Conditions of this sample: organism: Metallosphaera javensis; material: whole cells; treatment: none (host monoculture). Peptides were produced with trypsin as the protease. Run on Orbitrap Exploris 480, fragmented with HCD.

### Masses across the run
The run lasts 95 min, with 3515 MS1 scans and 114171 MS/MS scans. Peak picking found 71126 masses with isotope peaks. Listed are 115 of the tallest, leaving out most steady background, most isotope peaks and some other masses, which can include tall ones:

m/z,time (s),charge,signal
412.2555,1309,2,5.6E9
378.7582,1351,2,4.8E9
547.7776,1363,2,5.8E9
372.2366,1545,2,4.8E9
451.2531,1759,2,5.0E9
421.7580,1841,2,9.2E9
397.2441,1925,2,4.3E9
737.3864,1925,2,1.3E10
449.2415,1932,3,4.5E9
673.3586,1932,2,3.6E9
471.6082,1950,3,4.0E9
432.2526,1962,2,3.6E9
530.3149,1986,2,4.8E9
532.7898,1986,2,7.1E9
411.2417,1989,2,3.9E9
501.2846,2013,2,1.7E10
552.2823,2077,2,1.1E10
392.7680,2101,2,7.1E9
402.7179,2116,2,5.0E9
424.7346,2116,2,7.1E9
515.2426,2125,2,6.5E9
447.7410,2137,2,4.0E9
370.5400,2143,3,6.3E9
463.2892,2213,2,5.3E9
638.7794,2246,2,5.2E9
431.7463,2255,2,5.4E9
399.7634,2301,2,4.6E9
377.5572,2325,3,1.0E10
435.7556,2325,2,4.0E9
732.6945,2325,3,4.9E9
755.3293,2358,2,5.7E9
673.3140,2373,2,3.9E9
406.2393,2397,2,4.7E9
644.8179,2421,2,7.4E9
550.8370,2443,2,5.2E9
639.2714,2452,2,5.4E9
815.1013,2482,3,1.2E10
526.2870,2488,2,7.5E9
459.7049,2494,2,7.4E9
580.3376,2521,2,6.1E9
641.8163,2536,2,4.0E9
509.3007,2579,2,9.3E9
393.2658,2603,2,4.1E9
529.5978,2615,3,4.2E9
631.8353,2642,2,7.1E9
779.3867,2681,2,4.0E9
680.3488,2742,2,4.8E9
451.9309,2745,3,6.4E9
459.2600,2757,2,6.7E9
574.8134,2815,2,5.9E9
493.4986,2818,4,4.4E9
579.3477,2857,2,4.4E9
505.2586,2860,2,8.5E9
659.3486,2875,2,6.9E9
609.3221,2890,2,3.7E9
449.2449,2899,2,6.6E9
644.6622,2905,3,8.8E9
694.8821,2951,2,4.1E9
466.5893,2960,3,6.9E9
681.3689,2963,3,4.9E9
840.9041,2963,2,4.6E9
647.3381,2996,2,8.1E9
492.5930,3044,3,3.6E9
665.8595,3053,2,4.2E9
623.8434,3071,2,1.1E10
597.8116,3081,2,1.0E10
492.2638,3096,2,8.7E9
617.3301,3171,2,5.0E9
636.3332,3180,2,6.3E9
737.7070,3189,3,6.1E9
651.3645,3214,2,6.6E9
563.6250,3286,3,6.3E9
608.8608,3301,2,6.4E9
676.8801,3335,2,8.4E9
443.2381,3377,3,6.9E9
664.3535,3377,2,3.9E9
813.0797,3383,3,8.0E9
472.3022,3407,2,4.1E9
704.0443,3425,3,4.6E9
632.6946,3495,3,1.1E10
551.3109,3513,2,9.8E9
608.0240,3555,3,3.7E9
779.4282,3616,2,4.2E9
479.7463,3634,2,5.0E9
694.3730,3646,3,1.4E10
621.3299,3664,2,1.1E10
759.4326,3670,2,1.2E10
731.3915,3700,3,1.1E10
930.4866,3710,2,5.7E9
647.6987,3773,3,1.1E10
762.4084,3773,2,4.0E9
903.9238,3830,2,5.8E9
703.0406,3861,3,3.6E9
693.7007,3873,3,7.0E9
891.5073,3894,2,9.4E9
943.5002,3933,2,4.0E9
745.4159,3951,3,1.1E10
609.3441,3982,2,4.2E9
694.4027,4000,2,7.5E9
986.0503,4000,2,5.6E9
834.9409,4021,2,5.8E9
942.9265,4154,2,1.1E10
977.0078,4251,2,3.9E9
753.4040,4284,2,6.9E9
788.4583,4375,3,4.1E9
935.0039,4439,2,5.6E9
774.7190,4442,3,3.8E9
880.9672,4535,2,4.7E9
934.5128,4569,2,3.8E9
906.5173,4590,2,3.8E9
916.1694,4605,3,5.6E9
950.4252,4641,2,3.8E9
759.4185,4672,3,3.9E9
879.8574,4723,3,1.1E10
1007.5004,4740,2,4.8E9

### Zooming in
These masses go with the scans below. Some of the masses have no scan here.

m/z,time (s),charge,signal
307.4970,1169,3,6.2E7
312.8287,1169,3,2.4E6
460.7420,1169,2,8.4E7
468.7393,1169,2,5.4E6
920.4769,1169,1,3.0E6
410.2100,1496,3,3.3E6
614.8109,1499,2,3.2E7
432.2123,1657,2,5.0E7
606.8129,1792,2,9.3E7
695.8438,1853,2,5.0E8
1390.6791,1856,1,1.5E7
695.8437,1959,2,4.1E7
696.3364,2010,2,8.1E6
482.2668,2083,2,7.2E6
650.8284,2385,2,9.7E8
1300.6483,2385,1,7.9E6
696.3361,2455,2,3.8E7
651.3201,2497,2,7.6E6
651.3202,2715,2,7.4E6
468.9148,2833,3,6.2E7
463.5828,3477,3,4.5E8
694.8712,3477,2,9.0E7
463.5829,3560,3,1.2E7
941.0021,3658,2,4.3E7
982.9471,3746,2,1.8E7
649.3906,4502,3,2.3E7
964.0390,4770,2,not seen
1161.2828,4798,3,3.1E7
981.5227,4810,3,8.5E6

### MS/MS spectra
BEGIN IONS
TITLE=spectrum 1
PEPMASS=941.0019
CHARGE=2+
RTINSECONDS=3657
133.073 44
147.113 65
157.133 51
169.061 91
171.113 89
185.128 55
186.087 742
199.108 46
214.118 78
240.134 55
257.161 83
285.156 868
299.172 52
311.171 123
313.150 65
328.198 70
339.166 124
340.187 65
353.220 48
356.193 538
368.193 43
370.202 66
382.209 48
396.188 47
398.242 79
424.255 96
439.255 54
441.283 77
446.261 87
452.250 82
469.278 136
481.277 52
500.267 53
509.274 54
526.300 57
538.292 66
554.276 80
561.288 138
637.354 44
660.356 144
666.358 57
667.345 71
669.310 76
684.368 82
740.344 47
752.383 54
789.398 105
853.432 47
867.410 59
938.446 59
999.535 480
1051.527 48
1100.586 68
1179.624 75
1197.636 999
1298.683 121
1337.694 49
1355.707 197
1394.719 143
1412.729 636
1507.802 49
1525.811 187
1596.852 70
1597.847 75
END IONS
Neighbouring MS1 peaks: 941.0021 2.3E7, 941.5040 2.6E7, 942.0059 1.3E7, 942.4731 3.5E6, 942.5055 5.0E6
Peak identities: 147.113 y1, 446.261 y4, 561.288 y5, 660.356 y6, 789.398 y7, 999.535 y9, 500.267 y9^2+, 1100.586 y10, 1197.636 y11, 1298.683 y12, 1355.707 y13, 1412.729 y14, 1525.811 y15, 1596.852 y16, 186.087 b2, 285.156 b3, 356.193 b4, 469.278 b5, 526.300 b6, 684.368 b8, 1179.624 y11-18, 1337.694 y13-18, 1394.719 y14-18, 1507.802 y15-18, 169.061 b2-17, 339.166 b4-17, 452.250 b5-17, 509.274 b6-17, 666.358 b8-18, 667.345 b8-17, 257.161 a3, 328.198 a4, 441.283 a5, 157.133 internal AL-28, 171.113 internal VA, 185.128 internal AL, 199.108 internal TP, 214.118 internal NV, 299.172 internal ALGG, 313.150 internal GGTP, 340.187 internal PLE, 398.242 internal NVAL, 439.255 internal PLEV, 637.354 internal PTPLEV, 669.310 internal PLEVDD, 1597.847 y16 isotope
Best candidate: ANVALGGTPTPLEVDDALK (98%)

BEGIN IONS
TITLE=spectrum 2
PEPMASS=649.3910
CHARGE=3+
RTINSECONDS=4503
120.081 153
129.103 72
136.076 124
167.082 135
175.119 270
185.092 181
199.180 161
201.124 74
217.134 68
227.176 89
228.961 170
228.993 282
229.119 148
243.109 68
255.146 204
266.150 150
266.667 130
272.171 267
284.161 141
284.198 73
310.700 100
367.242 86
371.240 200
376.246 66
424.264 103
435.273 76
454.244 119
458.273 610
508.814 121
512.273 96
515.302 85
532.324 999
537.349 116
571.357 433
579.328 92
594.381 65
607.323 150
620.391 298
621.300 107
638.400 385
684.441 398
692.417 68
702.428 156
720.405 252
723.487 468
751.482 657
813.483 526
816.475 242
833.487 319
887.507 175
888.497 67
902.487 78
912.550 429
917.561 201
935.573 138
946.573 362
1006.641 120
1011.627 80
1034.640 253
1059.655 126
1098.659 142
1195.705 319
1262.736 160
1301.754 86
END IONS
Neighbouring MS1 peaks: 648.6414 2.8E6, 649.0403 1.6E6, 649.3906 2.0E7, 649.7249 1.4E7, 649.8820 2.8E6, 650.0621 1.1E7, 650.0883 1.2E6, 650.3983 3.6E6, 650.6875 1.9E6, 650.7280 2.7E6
Peak identities: 175.119 y1, 435.273 y3, 532.324 y4, 266.667 y4^2+, 702.428 y6, 816.475 y7, 887.507 y8, 227.176 b2, 607.323 b5, 720.405 b6, 833.487 b7, 946.573 b8, 1059.655 b9, 1301.754 b12, 515.302 y4-17, 199.180 a2, 579.328 a5, 243.109 internal ANG, 120.081 imm(F)
Best candidate: LLQDHILLLANGIPFLR (99%)

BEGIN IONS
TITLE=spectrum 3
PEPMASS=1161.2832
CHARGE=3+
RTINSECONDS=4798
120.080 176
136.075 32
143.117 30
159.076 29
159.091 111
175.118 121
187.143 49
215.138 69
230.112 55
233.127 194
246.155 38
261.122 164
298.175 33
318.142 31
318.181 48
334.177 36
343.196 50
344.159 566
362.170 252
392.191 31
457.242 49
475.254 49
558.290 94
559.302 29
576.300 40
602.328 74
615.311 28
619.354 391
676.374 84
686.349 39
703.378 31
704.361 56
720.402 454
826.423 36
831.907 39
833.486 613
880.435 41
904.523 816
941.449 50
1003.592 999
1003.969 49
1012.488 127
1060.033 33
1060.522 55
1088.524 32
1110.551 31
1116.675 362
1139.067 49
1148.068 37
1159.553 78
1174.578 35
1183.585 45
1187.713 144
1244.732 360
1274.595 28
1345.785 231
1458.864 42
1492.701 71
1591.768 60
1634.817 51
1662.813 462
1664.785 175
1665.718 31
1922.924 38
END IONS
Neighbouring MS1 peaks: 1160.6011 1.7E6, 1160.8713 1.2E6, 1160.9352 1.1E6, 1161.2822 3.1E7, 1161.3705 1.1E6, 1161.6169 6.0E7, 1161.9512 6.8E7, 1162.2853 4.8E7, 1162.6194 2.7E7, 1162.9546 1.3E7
Peak identities: nothing assigned
Best candidate: unidentified

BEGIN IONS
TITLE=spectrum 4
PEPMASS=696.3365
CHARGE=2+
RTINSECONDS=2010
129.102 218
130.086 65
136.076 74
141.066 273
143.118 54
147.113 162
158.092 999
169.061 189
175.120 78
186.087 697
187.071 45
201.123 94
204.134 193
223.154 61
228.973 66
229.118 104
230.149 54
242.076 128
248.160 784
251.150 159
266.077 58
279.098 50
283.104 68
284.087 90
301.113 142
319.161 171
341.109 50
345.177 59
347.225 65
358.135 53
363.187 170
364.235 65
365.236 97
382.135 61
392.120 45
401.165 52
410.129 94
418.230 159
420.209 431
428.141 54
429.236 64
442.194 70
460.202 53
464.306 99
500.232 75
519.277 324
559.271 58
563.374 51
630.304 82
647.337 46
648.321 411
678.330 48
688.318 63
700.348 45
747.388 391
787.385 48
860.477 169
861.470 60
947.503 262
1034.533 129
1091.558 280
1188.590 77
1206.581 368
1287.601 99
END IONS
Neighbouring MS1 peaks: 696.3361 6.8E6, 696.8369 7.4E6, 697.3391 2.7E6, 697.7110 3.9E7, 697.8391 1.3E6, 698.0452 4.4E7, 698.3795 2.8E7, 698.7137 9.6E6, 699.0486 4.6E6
Peak identities: 147.113 y1, 248.160 y2, 363.187 y3, 420.209 y4, 519.277 y5, 648.321 y6, 747.388 y7, 860.477 y8, 947.503 y9, 1034.533 y10, 1091.558 y11, 1206.581 y12, 186.087 b2, 301.113 b3, 358.135 b4, 129.102 y1-18, 130.086 y1-17, 230.149 y2-18, 345.177 y3-18, 630.304 y6-18, 169.061 b2-17, 283.104 b3-18, 284.087 b3-17, 341.109 b4-17, 428.141 b5-17, 158.092 a2, 187.071 internal AD, 201.123 internal SL, 229.118 internal VE, 401.165 internal EVGN[Deamidated], 429.236 internal SLVE
Best candidate: NADGSSLVEVGN[Deamidated]TK (99%)

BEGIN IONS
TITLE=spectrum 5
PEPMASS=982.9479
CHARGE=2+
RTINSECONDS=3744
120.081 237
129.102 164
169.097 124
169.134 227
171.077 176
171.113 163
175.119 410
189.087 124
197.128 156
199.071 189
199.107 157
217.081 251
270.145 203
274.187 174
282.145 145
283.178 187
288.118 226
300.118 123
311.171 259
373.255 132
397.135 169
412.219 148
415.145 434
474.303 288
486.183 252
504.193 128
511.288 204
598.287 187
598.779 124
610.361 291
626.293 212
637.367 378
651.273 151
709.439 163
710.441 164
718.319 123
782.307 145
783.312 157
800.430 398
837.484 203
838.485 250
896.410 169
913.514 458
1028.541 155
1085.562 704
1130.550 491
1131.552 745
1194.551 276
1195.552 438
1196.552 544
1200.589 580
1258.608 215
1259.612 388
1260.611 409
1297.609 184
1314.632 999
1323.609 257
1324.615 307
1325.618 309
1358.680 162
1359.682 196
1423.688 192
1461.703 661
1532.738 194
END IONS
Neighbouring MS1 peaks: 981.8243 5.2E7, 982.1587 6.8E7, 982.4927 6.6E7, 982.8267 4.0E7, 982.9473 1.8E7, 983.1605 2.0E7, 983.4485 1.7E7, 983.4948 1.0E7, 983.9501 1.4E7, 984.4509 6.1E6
Peak identities: 175.119 y1, 274.187 y2, 373.255 y3, 474.303 y4, 637.367 y5, 800.430 y6, 913.514 y7, 1028.541 y8, 1085.562 y9, 1200.589 y10, 1314.632 y11, 1461.703 y12, 1532.738 y13, 217.081 b2, 504.193 b5, 1297.609 y11-17, 199.071 b2-18, 300.118 b3-18, 415.145 b4-18, 486.183 b5-18, 189.087 a2, 288.118 internal TDA, 120.081 imm(F)
Best candidate: ESTDAFNDGDLYYTVVR (99%)

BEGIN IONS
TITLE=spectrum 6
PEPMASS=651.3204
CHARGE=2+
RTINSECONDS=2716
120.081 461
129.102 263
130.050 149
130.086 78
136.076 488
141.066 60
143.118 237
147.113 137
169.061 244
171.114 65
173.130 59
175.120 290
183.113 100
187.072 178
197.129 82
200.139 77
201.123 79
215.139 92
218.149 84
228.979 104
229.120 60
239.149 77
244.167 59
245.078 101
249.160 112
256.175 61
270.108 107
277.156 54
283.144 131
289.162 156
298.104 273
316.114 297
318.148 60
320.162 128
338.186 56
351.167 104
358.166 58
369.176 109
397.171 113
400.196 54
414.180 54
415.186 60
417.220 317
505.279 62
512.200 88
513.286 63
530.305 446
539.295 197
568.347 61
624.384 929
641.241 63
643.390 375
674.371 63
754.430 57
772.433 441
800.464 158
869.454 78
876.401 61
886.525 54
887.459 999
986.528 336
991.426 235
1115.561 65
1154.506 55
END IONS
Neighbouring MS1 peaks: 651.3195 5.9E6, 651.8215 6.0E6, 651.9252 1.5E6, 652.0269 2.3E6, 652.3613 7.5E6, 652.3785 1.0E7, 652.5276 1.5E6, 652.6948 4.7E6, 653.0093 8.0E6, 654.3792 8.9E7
Peak identities: 175.120 y1, 289.162 y2, 417.220 y3, 530.305 y4, 643.390 y5, 772.433 y6, 887.459 y7, 986.528 y8, 1115.561 y9, 187.072 b2, 316.114 b3, 415.186 b4, 400.196 y3-17, 869.454 y7-18, 169.061 b2-18, 298.104 b3-18, 397.171 b4-18, 512.200 b5-18, 641.241 b6-18, 201.123 internal EV-28, 229.120 internal EV, 245.078 internal N[Deamidated]E
Best candidate: EGEVN[Deamidated]ELLQNR (99%)

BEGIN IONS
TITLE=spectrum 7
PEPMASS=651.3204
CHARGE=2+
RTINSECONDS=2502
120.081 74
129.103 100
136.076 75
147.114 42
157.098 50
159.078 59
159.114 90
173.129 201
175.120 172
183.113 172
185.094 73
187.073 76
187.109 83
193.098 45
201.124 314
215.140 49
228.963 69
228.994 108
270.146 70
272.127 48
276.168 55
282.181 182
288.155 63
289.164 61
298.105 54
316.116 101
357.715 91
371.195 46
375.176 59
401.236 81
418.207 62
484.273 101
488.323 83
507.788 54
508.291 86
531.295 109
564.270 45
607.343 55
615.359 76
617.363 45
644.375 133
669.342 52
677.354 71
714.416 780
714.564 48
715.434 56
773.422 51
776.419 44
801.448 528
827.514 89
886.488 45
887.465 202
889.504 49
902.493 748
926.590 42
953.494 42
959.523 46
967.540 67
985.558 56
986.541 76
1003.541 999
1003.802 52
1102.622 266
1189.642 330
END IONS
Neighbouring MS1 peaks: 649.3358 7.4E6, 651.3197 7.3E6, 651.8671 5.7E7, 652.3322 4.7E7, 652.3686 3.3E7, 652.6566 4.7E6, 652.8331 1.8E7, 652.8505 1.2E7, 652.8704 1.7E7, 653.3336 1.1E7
The same precursor as scan 6, but 4 min earlier. A modification may sit on another residue here, which would move the fragments between the two sites. Recurring here: scan 6's b2, b3, y1, y2, y7 and y8.
Peak identities: 175.120 y1, 289.164 y2, 418.207 y3, 531.295 y4, 644.375 y5, 773.422 y6, 887.465 y7, 986.541 y8, 187.073 b2, 316.116 b3, 298.105 b3-18, 159.078 a2
Best candidate: EGEVNELLQ[Deamidated]NR (75%); alternatively EGEVNELLQN[Deamidated]R (10%)
The peaks do not settle the modification site.

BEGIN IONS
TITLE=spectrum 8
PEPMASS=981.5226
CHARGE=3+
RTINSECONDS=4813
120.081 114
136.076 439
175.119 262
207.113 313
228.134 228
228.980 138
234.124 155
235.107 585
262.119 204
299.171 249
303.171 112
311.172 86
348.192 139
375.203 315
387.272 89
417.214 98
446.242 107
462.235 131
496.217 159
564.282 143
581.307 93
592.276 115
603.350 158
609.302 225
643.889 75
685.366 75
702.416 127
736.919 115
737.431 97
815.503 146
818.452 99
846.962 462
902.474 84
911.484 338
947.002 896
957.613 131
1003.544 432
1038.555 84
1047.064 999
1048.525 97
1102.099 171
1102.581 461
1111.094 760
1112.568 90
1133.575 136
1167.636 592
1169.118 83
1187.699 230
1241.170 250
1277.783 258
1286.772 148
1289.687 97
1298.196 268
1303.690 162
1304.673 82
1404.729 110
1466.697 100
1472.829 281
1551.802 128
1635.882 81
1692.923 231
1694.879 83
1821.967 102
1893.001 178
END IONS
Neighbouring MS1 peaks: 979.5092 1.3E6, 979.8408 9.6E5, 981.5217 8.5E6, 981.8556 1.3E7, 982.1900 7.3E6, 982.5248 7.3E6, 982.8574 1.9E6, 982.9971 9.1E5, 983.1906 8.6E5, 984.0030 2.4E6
Peak identities: 175.119 y1, 387.272 y3, 603.350 y5, 702.416 y6, 815.503 y7, 957.613 y8, 1187.699 y10, 1286.772 y11, 643.889 y11^2+, 1472.829 y13, 736.919 y13^2+, 1635.882 y14, 818.452 y14^2+, 1692.923 y15, 846.962 y15^2+, 1821.967 y16, 911.484 y16^2+, 1893.001 y17, 947.002 y17^2+, 1003.544 y18^2+, 1047.064 y19^2+, 1111.094 y20^2+, 1167.636 y21^2+, 1241.170 y22^2+, 1298.196 y23^2+, 235.107 b2, 348.192 b3, 462.235 b4, 609.302 b5, 902.474 y16-18^2+, 1038.555 y19-17^2+, 1102.099 y20-18^2+, 1102.581 y20-17^2+, 1289.687 y23-17^2+, 592.276 b5-17, 1112.568 b20-17^2+, 207.113 a2, 581.307 a5, 228.134 internal IN, 234.124 internal NF-28, 262.119 internal NF, 299.171 internal AIN, 375.203 internal INF, 446.242 internal AINF, 120.081 imm(F), 136.076 imm(Y)
Best candidate: YAINFLQSIAEGYGEVTEK[Methyl]LVSELVR (90%)

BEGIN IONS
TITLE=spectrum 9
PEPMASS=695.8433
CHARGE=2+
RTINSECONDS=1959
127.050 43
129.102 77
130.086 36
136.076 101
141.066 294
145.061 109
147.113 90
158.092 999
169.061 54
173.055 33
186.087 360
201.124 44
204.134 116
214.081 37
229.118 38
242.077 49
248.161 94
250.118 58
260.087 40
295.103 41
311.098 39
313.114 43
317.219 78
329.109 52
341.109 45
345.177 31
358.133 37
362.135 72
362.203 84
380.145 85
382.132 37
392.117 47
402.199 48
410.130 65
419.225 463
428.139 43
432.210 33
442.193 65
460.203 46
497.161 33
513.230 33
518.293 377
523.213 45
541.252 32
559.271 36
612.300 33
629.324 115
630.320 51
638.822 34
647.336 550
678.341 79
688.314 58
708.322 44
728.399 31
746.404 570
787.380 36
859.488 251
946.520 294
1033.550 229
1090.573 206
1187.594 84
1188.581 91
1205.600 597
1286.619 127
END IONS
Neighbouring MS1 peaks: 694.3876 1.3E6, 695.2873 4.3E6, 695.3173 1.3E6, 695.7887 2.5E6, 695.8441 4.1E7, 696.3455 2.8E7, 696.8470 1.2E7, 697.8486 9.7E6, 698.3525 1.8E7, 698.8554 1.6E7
Against scan 4, the neutral mass is about 0.99 Da lighter. Recurring here: that scan's b2, b4, y1 and y2. Moved by the same mass: that scan's y3 to 362.203, y4 to 419.225, y5 to 518.293, y6 to 647.336, y7 to 746.404.
Peak identities: 147.113 y1, 248.161 y2, 362.203 y3, 419.225 y4, 518.293 y5, 647.336 y6, 746.404 y7, 859.488 y8, 946.520 y9, 1033.550 y10, 1090.573 y11, 1205.600 y12, 638.822 y13^2+, 186.087 b2, 358.133 b4, 129.102 y1-18, 130.086 y1-17, 345.177 y3-17, 402.199 y4-17, 629.324 y6-18, 728.399 y7-18, 1187.594 y12-18, 1188.581 y12-17, 169.061 b2-17, 341.109 b4-17, 428.139 b5-17, 158.092 a2, 127.050 internal GS-18, 145.061 internal GS, 173.055 internal DG, 201.124 internal SL, 229.118 internal VE, 242.077 internal DGS-18, 260.087 internal DGS
Best candidate: NADGSSLVEVGNTK (99%)

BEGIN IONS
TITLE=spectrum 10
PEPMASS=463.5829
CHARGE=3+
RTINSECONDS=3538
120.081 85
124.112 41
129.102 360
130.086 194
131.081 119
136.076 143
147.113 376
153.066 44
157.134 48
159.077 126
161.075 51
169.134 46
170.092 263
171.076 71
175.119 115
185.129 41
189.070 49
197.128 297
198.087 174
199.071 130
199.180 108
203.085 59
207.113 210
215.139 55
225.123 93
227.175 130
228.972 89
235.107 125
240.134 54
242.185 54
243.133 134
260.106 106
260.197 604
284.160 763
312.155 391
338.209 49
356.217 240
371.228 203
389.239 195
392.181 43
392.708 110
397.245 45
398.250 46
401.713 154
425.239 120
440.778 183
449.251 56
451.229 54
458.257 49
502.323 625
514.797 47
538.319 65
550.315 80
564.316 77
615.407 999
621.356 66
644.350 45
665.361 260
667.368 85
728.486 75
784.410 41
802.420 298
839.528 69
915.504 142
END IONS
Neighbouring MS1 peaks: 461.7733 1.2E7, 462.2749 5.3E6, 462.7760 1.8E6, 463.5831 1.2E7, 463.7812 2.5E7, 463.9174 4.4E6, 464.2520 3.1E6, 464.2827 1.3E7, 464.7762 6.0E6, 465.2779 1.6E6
Peak identities: 175.119 y1, 451.229 y3, 564.316 y4, 665.361 y5, 802.420 y6, 401.713 y6^2+, 915.504 y7, 458.257 y7^2+, 514.797 y8^2+, 550.315 y9^2+, 644.350 y11^2+, 159.077 b2, 784.410 y6-18, 392.708 y6-18^2+, 449.251 y7-18^2+, 131.081 a2, 120.081 imm(F)
Best candidate: TGMALLHTLFER (99%)

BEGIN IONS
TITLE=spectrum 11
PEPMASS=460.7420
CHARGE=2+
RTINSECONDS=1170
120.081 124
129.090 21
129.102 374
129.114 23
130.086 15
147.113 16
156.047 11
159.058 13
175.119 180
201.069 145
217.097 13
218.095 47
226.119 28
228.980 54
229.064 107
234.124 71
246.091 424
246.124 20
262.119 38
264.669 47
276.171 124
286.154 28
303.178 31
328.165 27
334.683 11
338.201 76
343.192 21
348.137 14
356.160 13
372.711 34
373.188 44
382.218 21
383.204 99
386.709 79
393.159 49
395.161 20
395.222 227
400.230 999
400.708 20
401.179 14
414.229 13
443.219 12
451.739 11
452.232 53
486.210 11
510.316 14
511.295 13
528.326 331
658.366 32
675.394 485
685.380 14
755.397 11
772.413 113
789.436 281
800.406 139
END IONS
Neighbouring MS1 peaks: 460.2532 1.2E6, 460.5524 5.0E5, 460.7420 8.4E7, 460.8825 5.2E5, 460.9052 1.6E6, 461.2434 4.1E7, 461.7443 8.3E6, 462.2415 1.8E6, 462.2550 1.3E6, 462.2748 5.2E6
Peak identities: 175.119 y1, 303.178 y2, 400.230 y3, 528.326 y4, 264.669 y4^2+, 675.394 y5, 338.201 y5^2+, 789.436 y6, 395.222 y6^2+, 246.091 b2, 393.159 b3, 286.154 y2-17, 382.218 y3-18, 383.204 y3-17, 510.316 y4-18, 511.295 y4-17, 658.366 y5-17, 772.413 y6-17, 386.709 y6-17^2+, 229.064 b2-17, 218.095 a2, 451.739 parent-18^2+, 452.232 parent-17^2+, 226.119 internal PQ, 234.124 internal NF-28, 262.119 internal NF, 276.171 internal FK, 120.081 imm(F), 129.114 imm(R)
Best candidate: MNFKPQR (99%)

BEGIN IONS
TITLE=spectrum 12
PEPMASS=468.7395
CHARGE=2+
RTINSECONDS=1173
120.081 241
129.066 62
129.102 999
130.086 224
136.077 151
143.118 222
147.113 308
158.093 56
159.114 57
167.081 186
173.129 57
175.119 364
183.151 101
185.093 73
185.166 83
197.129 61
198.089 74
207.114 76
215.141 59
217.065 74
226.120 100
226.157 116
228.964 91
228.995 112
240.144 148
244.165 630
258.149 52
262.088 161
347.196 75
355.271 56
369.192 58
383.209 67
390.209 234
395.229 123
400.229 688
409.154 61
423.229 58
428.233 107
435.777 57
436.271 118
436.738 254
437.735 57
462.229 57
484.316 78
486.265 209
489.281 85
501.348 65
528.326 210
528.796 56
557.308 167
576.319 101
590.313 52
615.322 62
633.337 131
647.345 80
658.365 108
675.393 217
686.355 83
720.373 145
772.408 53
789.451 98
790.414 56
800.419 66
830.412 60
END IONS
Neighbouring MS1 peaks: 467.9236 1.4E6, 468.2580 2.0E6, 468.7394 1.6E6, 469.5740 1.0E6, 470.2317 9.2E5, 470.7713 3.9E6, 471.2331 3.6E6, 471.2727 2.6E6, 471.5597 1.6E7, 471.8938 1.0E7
Compared with scan 11, this peptide measures about 16.00 Da heavier. Recurring here: scan 11's y1, y3, y4, y5, y6 and y6^2+. Moved by the same mass: that scan's b2 to 262.088, b3 to 409.154.
Peak identities: 175.119 y1, 400.229 y3, 528.326 y4, 675.393 y5, 789.451 y6, 395.229 y6^2+, 262.088 b2, 409.154 b3, 158.093 y1-17, 383.209 y3-17, 658.365 y5-17, 772.408 y6-17, 198.089 b2-64, 436.738 parent-64^2+, 120.081 imm(F)
Best candidate: M[Oxidation]NFKPQR (98%)

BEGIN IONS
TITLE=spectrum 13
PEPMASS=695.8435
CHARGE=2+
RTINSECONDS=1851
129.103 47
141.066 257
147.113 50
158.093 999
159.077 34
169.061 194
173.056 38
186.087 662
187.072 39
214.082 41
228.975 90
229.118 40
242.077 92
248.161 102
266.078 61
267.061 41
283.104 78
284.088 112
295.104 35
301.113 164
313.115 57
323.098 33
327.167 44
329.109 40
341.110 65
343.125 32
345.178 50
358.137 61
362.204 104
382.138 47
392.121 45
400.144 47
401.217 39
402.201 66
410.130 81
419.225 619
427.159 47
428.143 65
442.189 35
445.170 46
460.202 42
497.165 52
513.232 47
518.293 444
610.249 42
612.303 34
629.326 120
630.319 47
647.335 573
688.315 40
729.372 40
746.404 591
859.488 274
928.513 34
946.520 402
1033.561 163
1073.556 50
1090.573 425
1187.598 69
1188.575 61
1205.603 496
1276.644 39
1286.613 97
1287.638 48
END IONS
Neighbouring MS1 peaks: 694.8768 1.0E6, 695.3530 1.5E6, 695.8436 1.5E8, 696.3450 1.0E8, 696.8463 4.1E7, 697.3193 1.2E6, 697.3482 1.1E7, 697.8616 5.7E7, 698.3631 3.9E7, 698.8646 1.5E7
Same precursor as scan 9, but 2 min earlier. The peaks in common include that scan's y5, y6, y7, y8, y9, y10, y11 and y12.
Peak identities: 147.113 y1, 248.161 y2, 362.204 y3, 419.225 y4, 518.293 y5, 647.335 y6, 746.404 y7, 859.488 y8, 946.520 y9, 1033.561 y10, 1090.573 y11, 1205.603 y12, 1276.644 y13, 186.087 b2, 301.113 b3, 358.137 b4, 445.170 b5, 129.103 y1-18, 345.178 y3-17, 401.217 y4-18, 402.201 y4-17, 629.326 y6-18, 729.372 y7-17, 928.513 y9-18, 1073.556 y11-17, 1187.598 y12-18, 1188.575 y12-17, 169.061 b2-17, 283.104 b3-18, 284.088 b3-17, 341.110 b4-17, 427.159 b5-18, 428.143 b5-17, 158.093 a2, 159.077 internal AD-28, 173.056 internal DG, 187.072 internal AD, 229.118 internal VE
Best candidate: NADGSSLVEVGNTK (99%)

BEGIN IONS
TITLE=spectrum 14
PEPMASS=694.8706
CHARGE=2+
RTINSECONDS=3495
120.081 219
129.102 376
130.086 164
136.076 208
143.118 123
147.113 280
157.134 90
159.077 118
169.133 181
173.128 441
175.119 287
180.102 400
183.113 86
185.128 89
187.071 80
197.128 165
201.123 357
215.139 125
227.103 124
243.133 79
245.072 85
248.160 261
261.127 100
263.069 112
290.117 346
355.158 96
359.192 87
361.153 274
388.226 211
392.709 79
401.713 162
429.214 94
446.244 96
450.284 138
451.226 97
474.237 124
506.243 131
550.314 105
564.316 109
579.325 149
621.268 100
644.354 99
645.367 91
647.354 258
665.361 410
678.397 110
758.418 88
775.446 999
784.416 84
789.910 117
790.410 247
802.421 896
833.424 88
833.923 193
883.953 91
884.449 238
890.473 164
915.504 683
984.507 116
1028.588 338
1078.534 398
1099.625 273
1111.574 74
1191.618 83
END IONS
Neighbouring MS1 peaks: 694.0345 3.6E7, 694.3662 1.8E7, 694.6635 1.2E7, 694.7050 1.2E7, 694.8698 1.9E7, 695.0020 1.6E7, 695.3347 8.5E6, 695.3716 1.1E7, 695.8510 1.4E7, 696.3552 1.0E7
The same neutral mass as scan 10, in a different charge state. Recurring here: that scan's y1, y3, y4, y5, y6, y6^2+, y7 and y9^2+.
Peak identities: 175.119 y1, 451.226 y3, 564.316 y4, 665.361 y5, 802.421 y6, 401.713 y6^2+, 915.504 y7, 1028.588 y8, 1099.625 y9, 550.314 y9^2+, 159.077 b2, 290.117 b3, 361.153 b4, 474.237 b5, 647.354 y5-18, 784.416 y6-18, 392.709 y6-18^2+, 446.244 a5, 120.081 imm(F)
Best candidate: TGMALLHTLFER (99%)

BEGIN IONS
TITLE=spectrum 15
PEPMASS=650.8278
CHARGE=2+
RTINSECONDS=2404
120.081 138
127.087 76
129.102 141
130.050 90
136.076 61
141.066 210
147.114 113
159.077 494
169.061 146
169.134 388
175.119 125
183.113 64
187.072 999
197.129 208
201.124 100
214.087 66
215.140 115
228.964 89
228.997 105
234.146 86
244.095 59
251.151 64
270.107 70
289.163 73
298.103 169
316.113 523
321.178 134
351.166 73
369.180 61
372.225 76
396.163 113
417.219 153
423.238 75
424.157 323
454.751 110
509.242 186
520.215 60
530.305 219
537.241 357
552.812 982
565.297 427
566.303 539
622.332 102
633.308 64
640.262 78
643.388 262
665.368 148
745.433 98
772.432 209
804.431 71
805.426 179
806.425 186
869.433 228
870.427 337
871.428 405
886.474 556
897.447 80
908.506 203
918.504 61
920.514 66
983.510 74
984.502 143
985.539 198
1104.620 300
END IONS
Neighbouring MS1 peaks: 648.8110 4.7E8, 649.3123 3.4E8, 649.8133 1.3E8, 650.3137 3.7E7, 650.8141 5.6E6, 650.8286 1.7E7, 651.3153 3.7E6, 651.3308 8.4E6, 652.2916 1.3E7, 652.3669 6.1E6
Relative to scan 6, the neutral mass is about 0.99 Da lighter. Shared peaks include scan 6's b2, b3, y1, y2, y3, y4, y5 and y6. Shifted by that mass: scan 6's y7 to 886.474, y8 to 985.539.
Peak identities: 175.119 y1, 289.163 y2, 417.219 y3, 530.305 y4, 643.388 y5, 772.432 y6, 886.474 y7, 985.539 y8, 187.072 b2, 316.113 b3, 169.061 b2-18, 298.103 b3-18, 640.262 b6-18, 159.077 a2
Best candidate: EGEVNELLQNR (99%)

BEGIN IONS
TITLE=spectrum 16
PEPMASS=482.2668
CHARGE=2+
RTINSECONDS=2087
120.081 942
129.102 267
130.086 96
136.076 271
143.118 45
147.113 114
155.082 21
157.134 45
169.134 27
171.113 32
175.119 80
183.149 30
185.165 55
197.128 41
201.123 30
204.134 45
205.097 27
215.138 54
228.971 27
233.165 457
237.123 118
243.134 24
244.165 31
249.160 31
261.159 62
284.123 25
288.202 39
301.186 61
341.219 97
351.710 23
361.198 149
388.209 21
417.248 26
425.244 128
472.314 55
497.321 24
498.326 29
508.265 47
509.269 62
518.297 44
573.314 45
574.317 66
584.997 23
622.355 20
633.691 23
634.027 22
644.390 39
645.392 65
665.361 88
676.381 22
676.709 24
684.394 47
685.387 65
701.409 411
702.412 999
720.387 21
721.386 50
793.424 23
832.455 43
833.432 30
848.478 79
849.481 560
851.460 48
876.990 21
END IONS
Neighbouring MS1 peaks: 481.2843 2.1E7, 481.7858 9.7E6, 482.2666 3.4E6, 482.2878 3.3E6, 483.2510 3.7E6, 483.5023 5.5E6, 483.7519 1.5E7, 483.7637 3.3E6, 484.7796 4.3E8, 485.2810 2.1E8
Peak identities: 175.119 y1, 288.202 y2, 417.248 y3, 518.297 y4, 665.361 y5, 793.424 y6, 171.113 b2, 388.209 y6-18^2+, 143.118 a2, 120.081 imm(F)
Best candidate: LGQFTEIR (99%)
Probable second peptide in the scan: LFGFRPPK [z=2] - 147.113 y1, 244.165 y2, 261.159 b2, 341.219 y3, 497.321 y4, 644.390 y5, 701.409 y6, 848.478 y7

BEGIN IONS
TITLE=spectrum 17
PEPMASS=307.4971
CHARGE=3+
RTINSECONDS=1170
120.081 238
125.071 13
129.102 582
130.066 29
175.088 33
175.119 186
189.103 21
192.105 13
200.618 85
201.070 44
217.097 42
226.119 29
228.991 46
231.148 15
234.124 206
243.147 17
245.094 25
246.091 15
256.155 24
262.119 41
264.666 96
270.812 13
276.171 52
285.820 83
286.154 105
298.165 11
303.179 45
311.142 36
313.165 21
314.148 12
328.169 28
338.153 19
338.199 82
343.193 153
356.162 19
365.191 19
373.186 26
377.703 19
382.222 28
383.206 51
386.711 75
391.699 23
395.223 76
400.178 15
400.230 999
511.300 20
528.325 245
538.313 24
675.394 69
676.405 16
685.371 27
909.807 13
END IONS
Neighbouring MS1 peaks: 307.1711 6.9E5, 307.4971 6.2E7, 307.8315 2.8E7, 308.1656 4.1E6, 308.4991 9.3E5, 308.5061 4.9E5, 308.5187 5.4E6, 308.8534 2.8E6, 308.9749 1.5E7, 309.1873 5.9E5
The same neutral mass as scan 11, at another charge and at about the same time. Recurring here: that scan's y1, y2, y3, y4, y4^2+, y5, y5^2+ and y6^2+.
Peak identities: 175.119 y1, 303.179 y2, 400.230 y3, 200.618 y3^2+, 528.325 y4, 264.666 y4^2+, 675.394 y5, 338.199 y5^2+, 395.223 y6^2+, 246.091 b2, 286.154 y2-17, 382.222 y3-18, 383.206 y3-17, 192.105 y3-17^2+, 511.300 y4-17, 256.155 y4-17^2+, 386.711 y6-17^2+, 226.119 internal PQ, 234.124 internal NF-28, 262.119 internal NF, 276.171 internal FK, 120.081 imm(F)
Best candidate: MNFKPQR (99%)

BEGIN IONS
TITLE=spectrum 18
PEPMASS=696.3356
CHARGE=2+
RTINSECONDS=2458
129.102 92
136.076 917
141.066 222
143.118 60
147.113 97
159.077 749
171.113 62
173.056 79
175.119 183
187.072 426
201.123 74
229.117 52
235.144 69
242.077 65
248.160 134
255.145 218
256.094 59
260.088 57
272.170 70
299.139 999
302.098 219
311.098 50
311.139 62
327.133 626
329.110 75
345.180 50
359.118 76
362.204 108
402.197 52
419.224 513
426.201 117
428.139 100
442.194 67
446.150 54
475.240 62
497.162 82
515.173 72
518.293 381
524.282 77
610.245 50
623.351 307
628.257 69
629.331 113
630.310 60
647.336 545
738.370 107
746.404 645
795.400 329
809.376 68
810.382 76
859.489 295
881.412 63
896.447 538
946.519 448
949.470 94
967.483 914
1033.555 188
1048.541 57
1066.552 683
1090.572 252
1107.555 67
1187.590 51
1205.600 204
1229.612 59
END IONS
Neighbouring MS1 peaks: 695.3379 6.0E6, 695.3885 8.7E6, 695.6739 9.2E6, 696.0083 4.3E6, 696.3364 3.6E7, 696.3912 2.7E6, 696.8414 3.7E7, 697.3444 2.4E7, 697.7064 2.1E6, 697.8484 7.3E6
Relative to scan 13, the neutral mass is about 0.98 Da heavier. Shared peaks include scan 13's y5, y6, y7, y8, y9, y10, y11 and y12. Shifted by that mass: that scan's b2 to 187.072, b3 to 302.098, b4 to 359.118, b5 to 446.150.
Peak identities: 147.113 y1, 248.160 y2, 362.204 y3, 419.224 y4, 518.293 y5, 647.336 y6, 746.404 y7, 859.489 y8, 946.519 y9, 1033.555 y10, 1090.572 y11, 1205.600 y12, 187.072 b2, 302.098 b3, 359.118 b4, 446.150 b5, 129.102 y1-18, 345.180 y3-17, 402.197 y4-17, 629.331 y6-18, 630.310 y6-17, 1187.590 y12-18, 428.139 b5-18, 515.173 b6-18, 628.257 b7-18, 159.077 a2, 173.056 internal DG, 201.123 internal SL, 229.117 internal VE, 242.077 internal DGS-18, 260.088 internal DGS
Best candidate: N[Deamidated]ADGSSLVEVGNTK (98%)

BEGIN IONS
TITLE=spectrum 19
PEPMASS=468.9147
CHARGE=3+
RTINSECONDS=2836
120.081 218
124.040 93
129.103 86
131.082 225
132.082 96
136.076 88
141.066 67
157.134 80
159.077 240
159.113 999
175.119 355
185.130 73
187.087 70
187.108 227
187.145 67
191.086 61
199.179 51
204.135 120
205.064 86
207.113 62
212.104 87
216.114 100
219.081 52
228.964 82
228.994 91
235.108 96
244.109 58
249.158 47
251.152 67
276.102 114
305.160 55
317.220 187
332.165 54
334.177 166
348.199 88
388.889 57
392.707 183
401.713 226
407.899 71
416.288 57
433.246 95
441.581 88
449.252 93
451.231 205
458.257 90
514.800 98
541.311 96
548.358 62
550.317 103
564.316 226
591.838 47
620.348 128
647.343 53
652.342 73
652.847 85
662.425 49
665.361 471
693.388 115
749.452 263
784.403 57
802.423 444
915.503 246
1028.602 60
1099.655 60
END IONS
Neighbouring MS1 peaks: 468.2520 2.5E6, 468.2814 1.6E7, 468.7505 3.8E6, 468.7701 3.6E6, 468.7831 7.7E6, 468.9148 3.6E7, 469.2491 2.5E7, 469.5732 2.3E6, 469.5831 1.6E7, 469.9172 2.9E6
Against scan 10, this peptide measures about 16.00 Da heavier. The peaks in common include that scan's y4, y5, y6, y6^2+, y7, y7^2+, y8^2+ and y9^2+. Shifted by that mass, divided by the ion's charge: scan 10's y11^2+ to 652.342.
Peak identities: 175.119 y1, 451.231 y3, 564.316 y4, 665.361 y5, 802.423 y6, 401.713 y6^2+, 915.503 y7, 458.257 y7^2+, 1028.602 y8, 514.800 y8^2+, 550.317 y9^2+, 652.342 y11^2+, 159.077 b2, 647.343 y5-18, 784.403 y6-18, 392.707 y6-18^2+, 449.252 y7-18^2+, 541.311 y9-18^2+, 620.348 y11-64^2+, 141.066 b2-18, 131.082 a2, 157.134 internal AL-28, 185.130 internal AL, 191.086 internal M[Oxidation]A-28, 205.064 internal GM[Oxidation], 219.081 internal M[Oxidation]A, 251.152 internal LH, 276.102 internal GM[Oxidation]A, 332.165 internal M[Oxidation]AL, 120.081 imm(F), 652.847 y11^2+ isotope
Best candidate: TGM[Oxidation]ALLHTLFER (99%)
Probable second peptide in the scan: SVSFVVLGK [z=2] - 187.108 b2, 204.135 y2, 317.220 y3, 416.288 y4, 662.425 y6, 749.452 y7

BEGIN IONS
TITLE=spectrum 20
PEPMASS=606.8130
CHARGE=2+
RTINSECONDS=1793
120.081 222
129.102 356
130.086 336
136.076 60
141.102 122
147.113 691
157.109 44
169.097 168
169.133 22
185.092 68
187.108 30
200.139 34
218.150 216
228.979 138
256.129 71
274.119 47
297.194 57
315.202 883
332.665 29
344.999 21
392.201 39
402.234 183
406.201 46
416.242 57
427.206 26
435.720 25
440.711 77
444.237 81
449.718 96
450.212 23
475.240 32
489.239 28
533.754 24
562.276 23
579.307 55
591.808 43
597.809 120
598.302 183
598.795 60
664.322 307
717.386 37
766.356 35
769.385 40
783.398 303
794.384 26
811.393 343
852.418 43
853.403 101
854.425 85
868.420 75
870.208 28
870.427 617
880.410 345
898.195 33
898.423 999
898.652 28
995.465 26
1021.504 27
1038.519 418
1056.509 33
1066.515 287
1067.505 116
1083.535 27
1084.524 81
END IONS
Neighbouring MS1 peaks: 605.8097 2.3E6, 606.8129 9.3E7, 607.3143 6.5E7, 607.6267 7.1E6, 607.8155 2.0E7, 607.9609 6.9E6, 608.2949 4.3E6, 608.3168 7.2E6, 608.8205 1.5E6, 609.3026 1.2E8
Peak identities: 147.113 y1, 218.150 y2, 315.202 y3, 402.234 y4, 769.385 y7, 1056.509 y10, 444.237 b4, 664.322 b6, 332.665 b6^2+, 811.393 b7, 406.201 b7^2+, 898.423 b8, 449.718 b8^2+, 995.465 b9, 1066.515 b10, 533.754 b10^2+, 129.102 y1-18, 130.086 y1-17, 200.139 y2-18, 1038.519 y10-18, 427.206 b4-17, 880.410 b8-18, 440.711 b8-18^2+, 489.239 b9-18^2+, 416.242 a4, 783.398 a7, 870.427 a8, 597.809 parent-18^2+, 598.302 parent-17^2+, 141.102 internal PA-28, 169.097 internal PA, 185.092 internal SP, 256.129 internal SPA, 120.081 imm(F), 136.076 imm(Y)
Best candidate: RMGVYGFSPAK (99%)

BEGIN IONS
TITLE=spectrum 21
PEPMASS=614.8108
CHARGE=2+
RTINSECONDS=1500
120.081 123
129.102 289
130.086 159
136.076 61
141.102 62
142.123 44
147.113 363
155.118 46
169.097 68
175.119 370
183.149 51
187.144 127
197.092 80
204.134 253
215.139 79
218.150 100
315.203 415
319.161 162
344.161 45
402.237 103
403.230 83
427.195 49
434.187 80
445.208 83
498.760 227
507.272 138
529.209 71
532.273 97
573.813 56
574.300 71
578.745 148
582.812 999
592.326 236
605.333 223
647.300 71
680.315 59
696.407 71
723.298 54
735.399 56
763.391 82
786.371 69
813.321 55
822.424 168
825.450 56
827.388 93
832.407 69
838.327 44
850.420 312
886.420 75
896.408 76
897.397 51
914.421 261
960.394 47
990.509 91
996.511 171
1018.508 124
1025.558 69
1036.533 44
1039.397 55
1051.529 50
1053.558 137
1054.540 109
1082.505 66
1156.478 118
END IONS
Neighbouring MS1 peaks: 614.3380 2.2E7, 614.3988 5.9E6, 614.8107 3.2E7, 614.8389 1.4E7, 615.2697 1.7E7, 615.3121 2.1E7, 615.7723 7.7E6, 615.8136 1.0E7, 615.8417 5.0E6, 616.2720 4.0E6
Relative to scan 20, this peptide measures about 16.00 Da heavier. The peaks in common include that scan's y1, y2, y3 and y4. Moved by the same mass: scan 20's b6 to 680.315, b7 to 827.388, b8 to 914.421, b10 to 1082.505.
Peak identities: 147.113 y1, 218.150 y2, 315.203 y3, 402.237 y4, 680.315 b6, 827.388 b7, 914.421 b8, 1082.505 b10, 129.102 y1-18, 130.086 y1-17, 532.273 y5-17, 763.391 b7-64, 850.420 b8-64, 896.408 b8-18, 897.397 b8-17, 1018.508 b10-64, 886.420 a8, 582.812 parent-64^2+, 120.081 imm(F), 136.076 imm(Y)
Best candidate: RM[Oxidation]GVYGFSPAK (98%)
Probable second peptide in the scan: LTPIRDEVER [z=2] - 175.119 y1, 215.139 b2, 403.230 y3, 647.300 y5, 696.407 b6, 825.450 b7, 1053.558 b9

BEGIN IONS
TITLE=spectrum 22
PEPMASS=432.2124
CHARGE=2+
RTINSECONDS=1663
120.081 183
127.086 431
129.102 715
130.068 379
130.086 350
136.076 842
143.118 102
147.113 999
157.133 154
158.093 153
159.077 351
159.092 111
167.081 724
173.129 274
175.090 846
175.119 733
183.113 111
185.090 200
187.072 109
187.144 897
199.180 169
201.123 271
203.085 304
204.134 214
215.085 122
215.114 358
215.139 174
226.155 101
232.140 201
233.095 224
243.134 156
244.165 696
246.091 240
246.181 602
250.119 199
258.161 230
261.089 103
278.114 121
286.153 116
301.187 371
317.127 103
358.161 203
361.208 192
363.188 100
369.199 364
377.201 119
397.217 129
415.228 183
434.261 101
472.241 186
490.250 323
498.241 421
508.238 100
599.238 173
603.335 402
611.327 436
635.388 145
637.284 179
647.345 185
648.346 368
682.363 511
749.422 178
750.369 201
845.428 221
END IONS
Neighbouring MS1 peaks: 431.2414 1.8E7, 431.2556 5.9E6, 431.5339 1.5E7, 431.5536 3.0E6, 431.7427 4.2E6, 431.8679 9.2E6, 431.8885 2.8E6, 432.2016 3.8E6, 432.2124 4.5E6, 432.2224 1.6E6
Peak identities: 147.113 y1, 246.181 y2, 361.208 y3, 490.250 y4, 603.335 y5, 261.089 b2, 129.102 y1-18, 130.086 y1-17, 472.241 y4-18, 233.095 a2
Best candidate: EMLEDVK (85%)
Probable second peptide in the scan: MAMNYAIEHGR [z=3] - 175.119 y1, 203.085 b2, 232.140 y2, 369.199 y3, 498.241 y4, 611.327 y5, 682.363 y6, 845.428 y7

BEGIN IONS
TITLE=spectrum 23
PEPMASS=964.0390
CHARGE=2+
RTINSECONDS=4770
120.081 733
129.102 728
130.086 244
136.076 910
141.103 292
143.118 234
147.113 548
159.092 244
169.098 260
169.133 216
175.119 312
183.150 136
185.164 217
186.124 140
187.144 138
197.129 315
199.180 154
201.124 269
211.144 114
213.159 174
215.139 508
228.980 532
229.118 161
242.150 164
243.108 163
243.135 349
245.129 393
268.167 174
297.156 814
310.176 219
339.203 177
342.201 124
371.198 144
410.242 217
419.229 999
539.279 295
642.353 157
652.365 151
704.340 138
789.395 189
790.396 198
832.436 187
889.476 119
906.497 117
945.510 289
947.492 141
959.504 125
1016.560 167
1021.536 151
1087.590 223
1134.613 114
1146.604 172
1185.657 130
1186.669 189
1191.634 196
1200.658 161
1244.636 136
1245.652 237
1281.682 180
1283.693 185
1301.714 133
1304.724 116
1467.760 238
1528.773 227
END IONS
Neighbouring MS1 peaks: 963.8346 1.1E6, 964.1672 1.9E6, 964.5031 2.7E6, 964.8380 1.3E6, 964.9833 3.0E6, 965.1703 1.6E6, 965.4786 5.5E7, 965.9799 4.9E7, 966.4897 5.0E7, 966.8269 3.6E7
Peak identities: 175.119 y1, 1191.634 y10, 1304.724 y11, 169.098 b2, 339.203 b4, 410.242 b5, 141.103 a2, 136.076 imm(Y)
Best candidate: PAGLAAAAIYIAALLNEER (35%)

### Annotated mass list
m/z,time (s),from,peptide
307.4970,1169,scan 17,MNFKPQR
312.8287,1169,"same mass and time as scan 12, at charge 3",M[Oxidation]NFKPQR
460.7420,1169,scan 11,MNFKPQR
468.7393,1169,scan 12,M[Oxidation]NFKPQR
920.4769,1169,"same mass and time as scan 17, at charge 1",MNFKPQR
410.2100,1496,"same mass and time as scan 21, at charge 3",RM[Oxidation]GVYGFSPAK
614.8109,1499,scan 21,RM[Oxidation]GVYGFSPAK
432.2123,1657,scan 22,EMLEDVK
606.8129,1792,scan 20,RMGVYGFSPAK
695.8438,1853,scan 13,NADGSSLVEVGNTK
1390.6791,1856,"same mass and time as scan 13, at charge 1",NADGSSLVEVGNTK
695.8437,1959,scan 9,NADGSSLVEVGNTK
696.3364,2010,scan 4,NADGSSLVEVGN[Deamidated]TK
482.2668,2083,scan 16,LGQFTEIR
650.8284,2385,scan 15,EGEVNELLQNR
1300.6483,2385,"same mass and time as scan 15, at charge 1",EGEVNELLQNR
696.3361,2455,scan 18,N[Deamidated]ADGSSLVEVGNTK
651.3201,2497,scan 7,EGEVNELLQ[Deamidated]NR (site uncertain)
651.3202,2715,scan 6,EGEVN[Deamidated]ELLQNR
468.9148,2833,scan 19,TGM[Oxidation]ALLHTLFER
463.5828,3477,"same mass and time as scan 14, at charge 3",TGMALLHTLFER
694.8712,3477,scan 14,TGMALLHTLFER
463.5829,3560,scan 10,TGMALLHTLFER
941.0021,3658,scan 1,ANVALGGTPTPLEVDDALK
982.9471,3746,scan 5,ESTDAFNDGDLYYTVVR
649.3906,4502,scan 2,LLQDHILLLANGIPFLR
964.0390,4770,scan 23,PAGLAAAAIYIAALLNEER (only a guess)
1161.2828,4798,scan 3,no label
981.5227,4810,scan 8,YAINFLQSIAEGYGEVTEK[Methyl]LVSELVR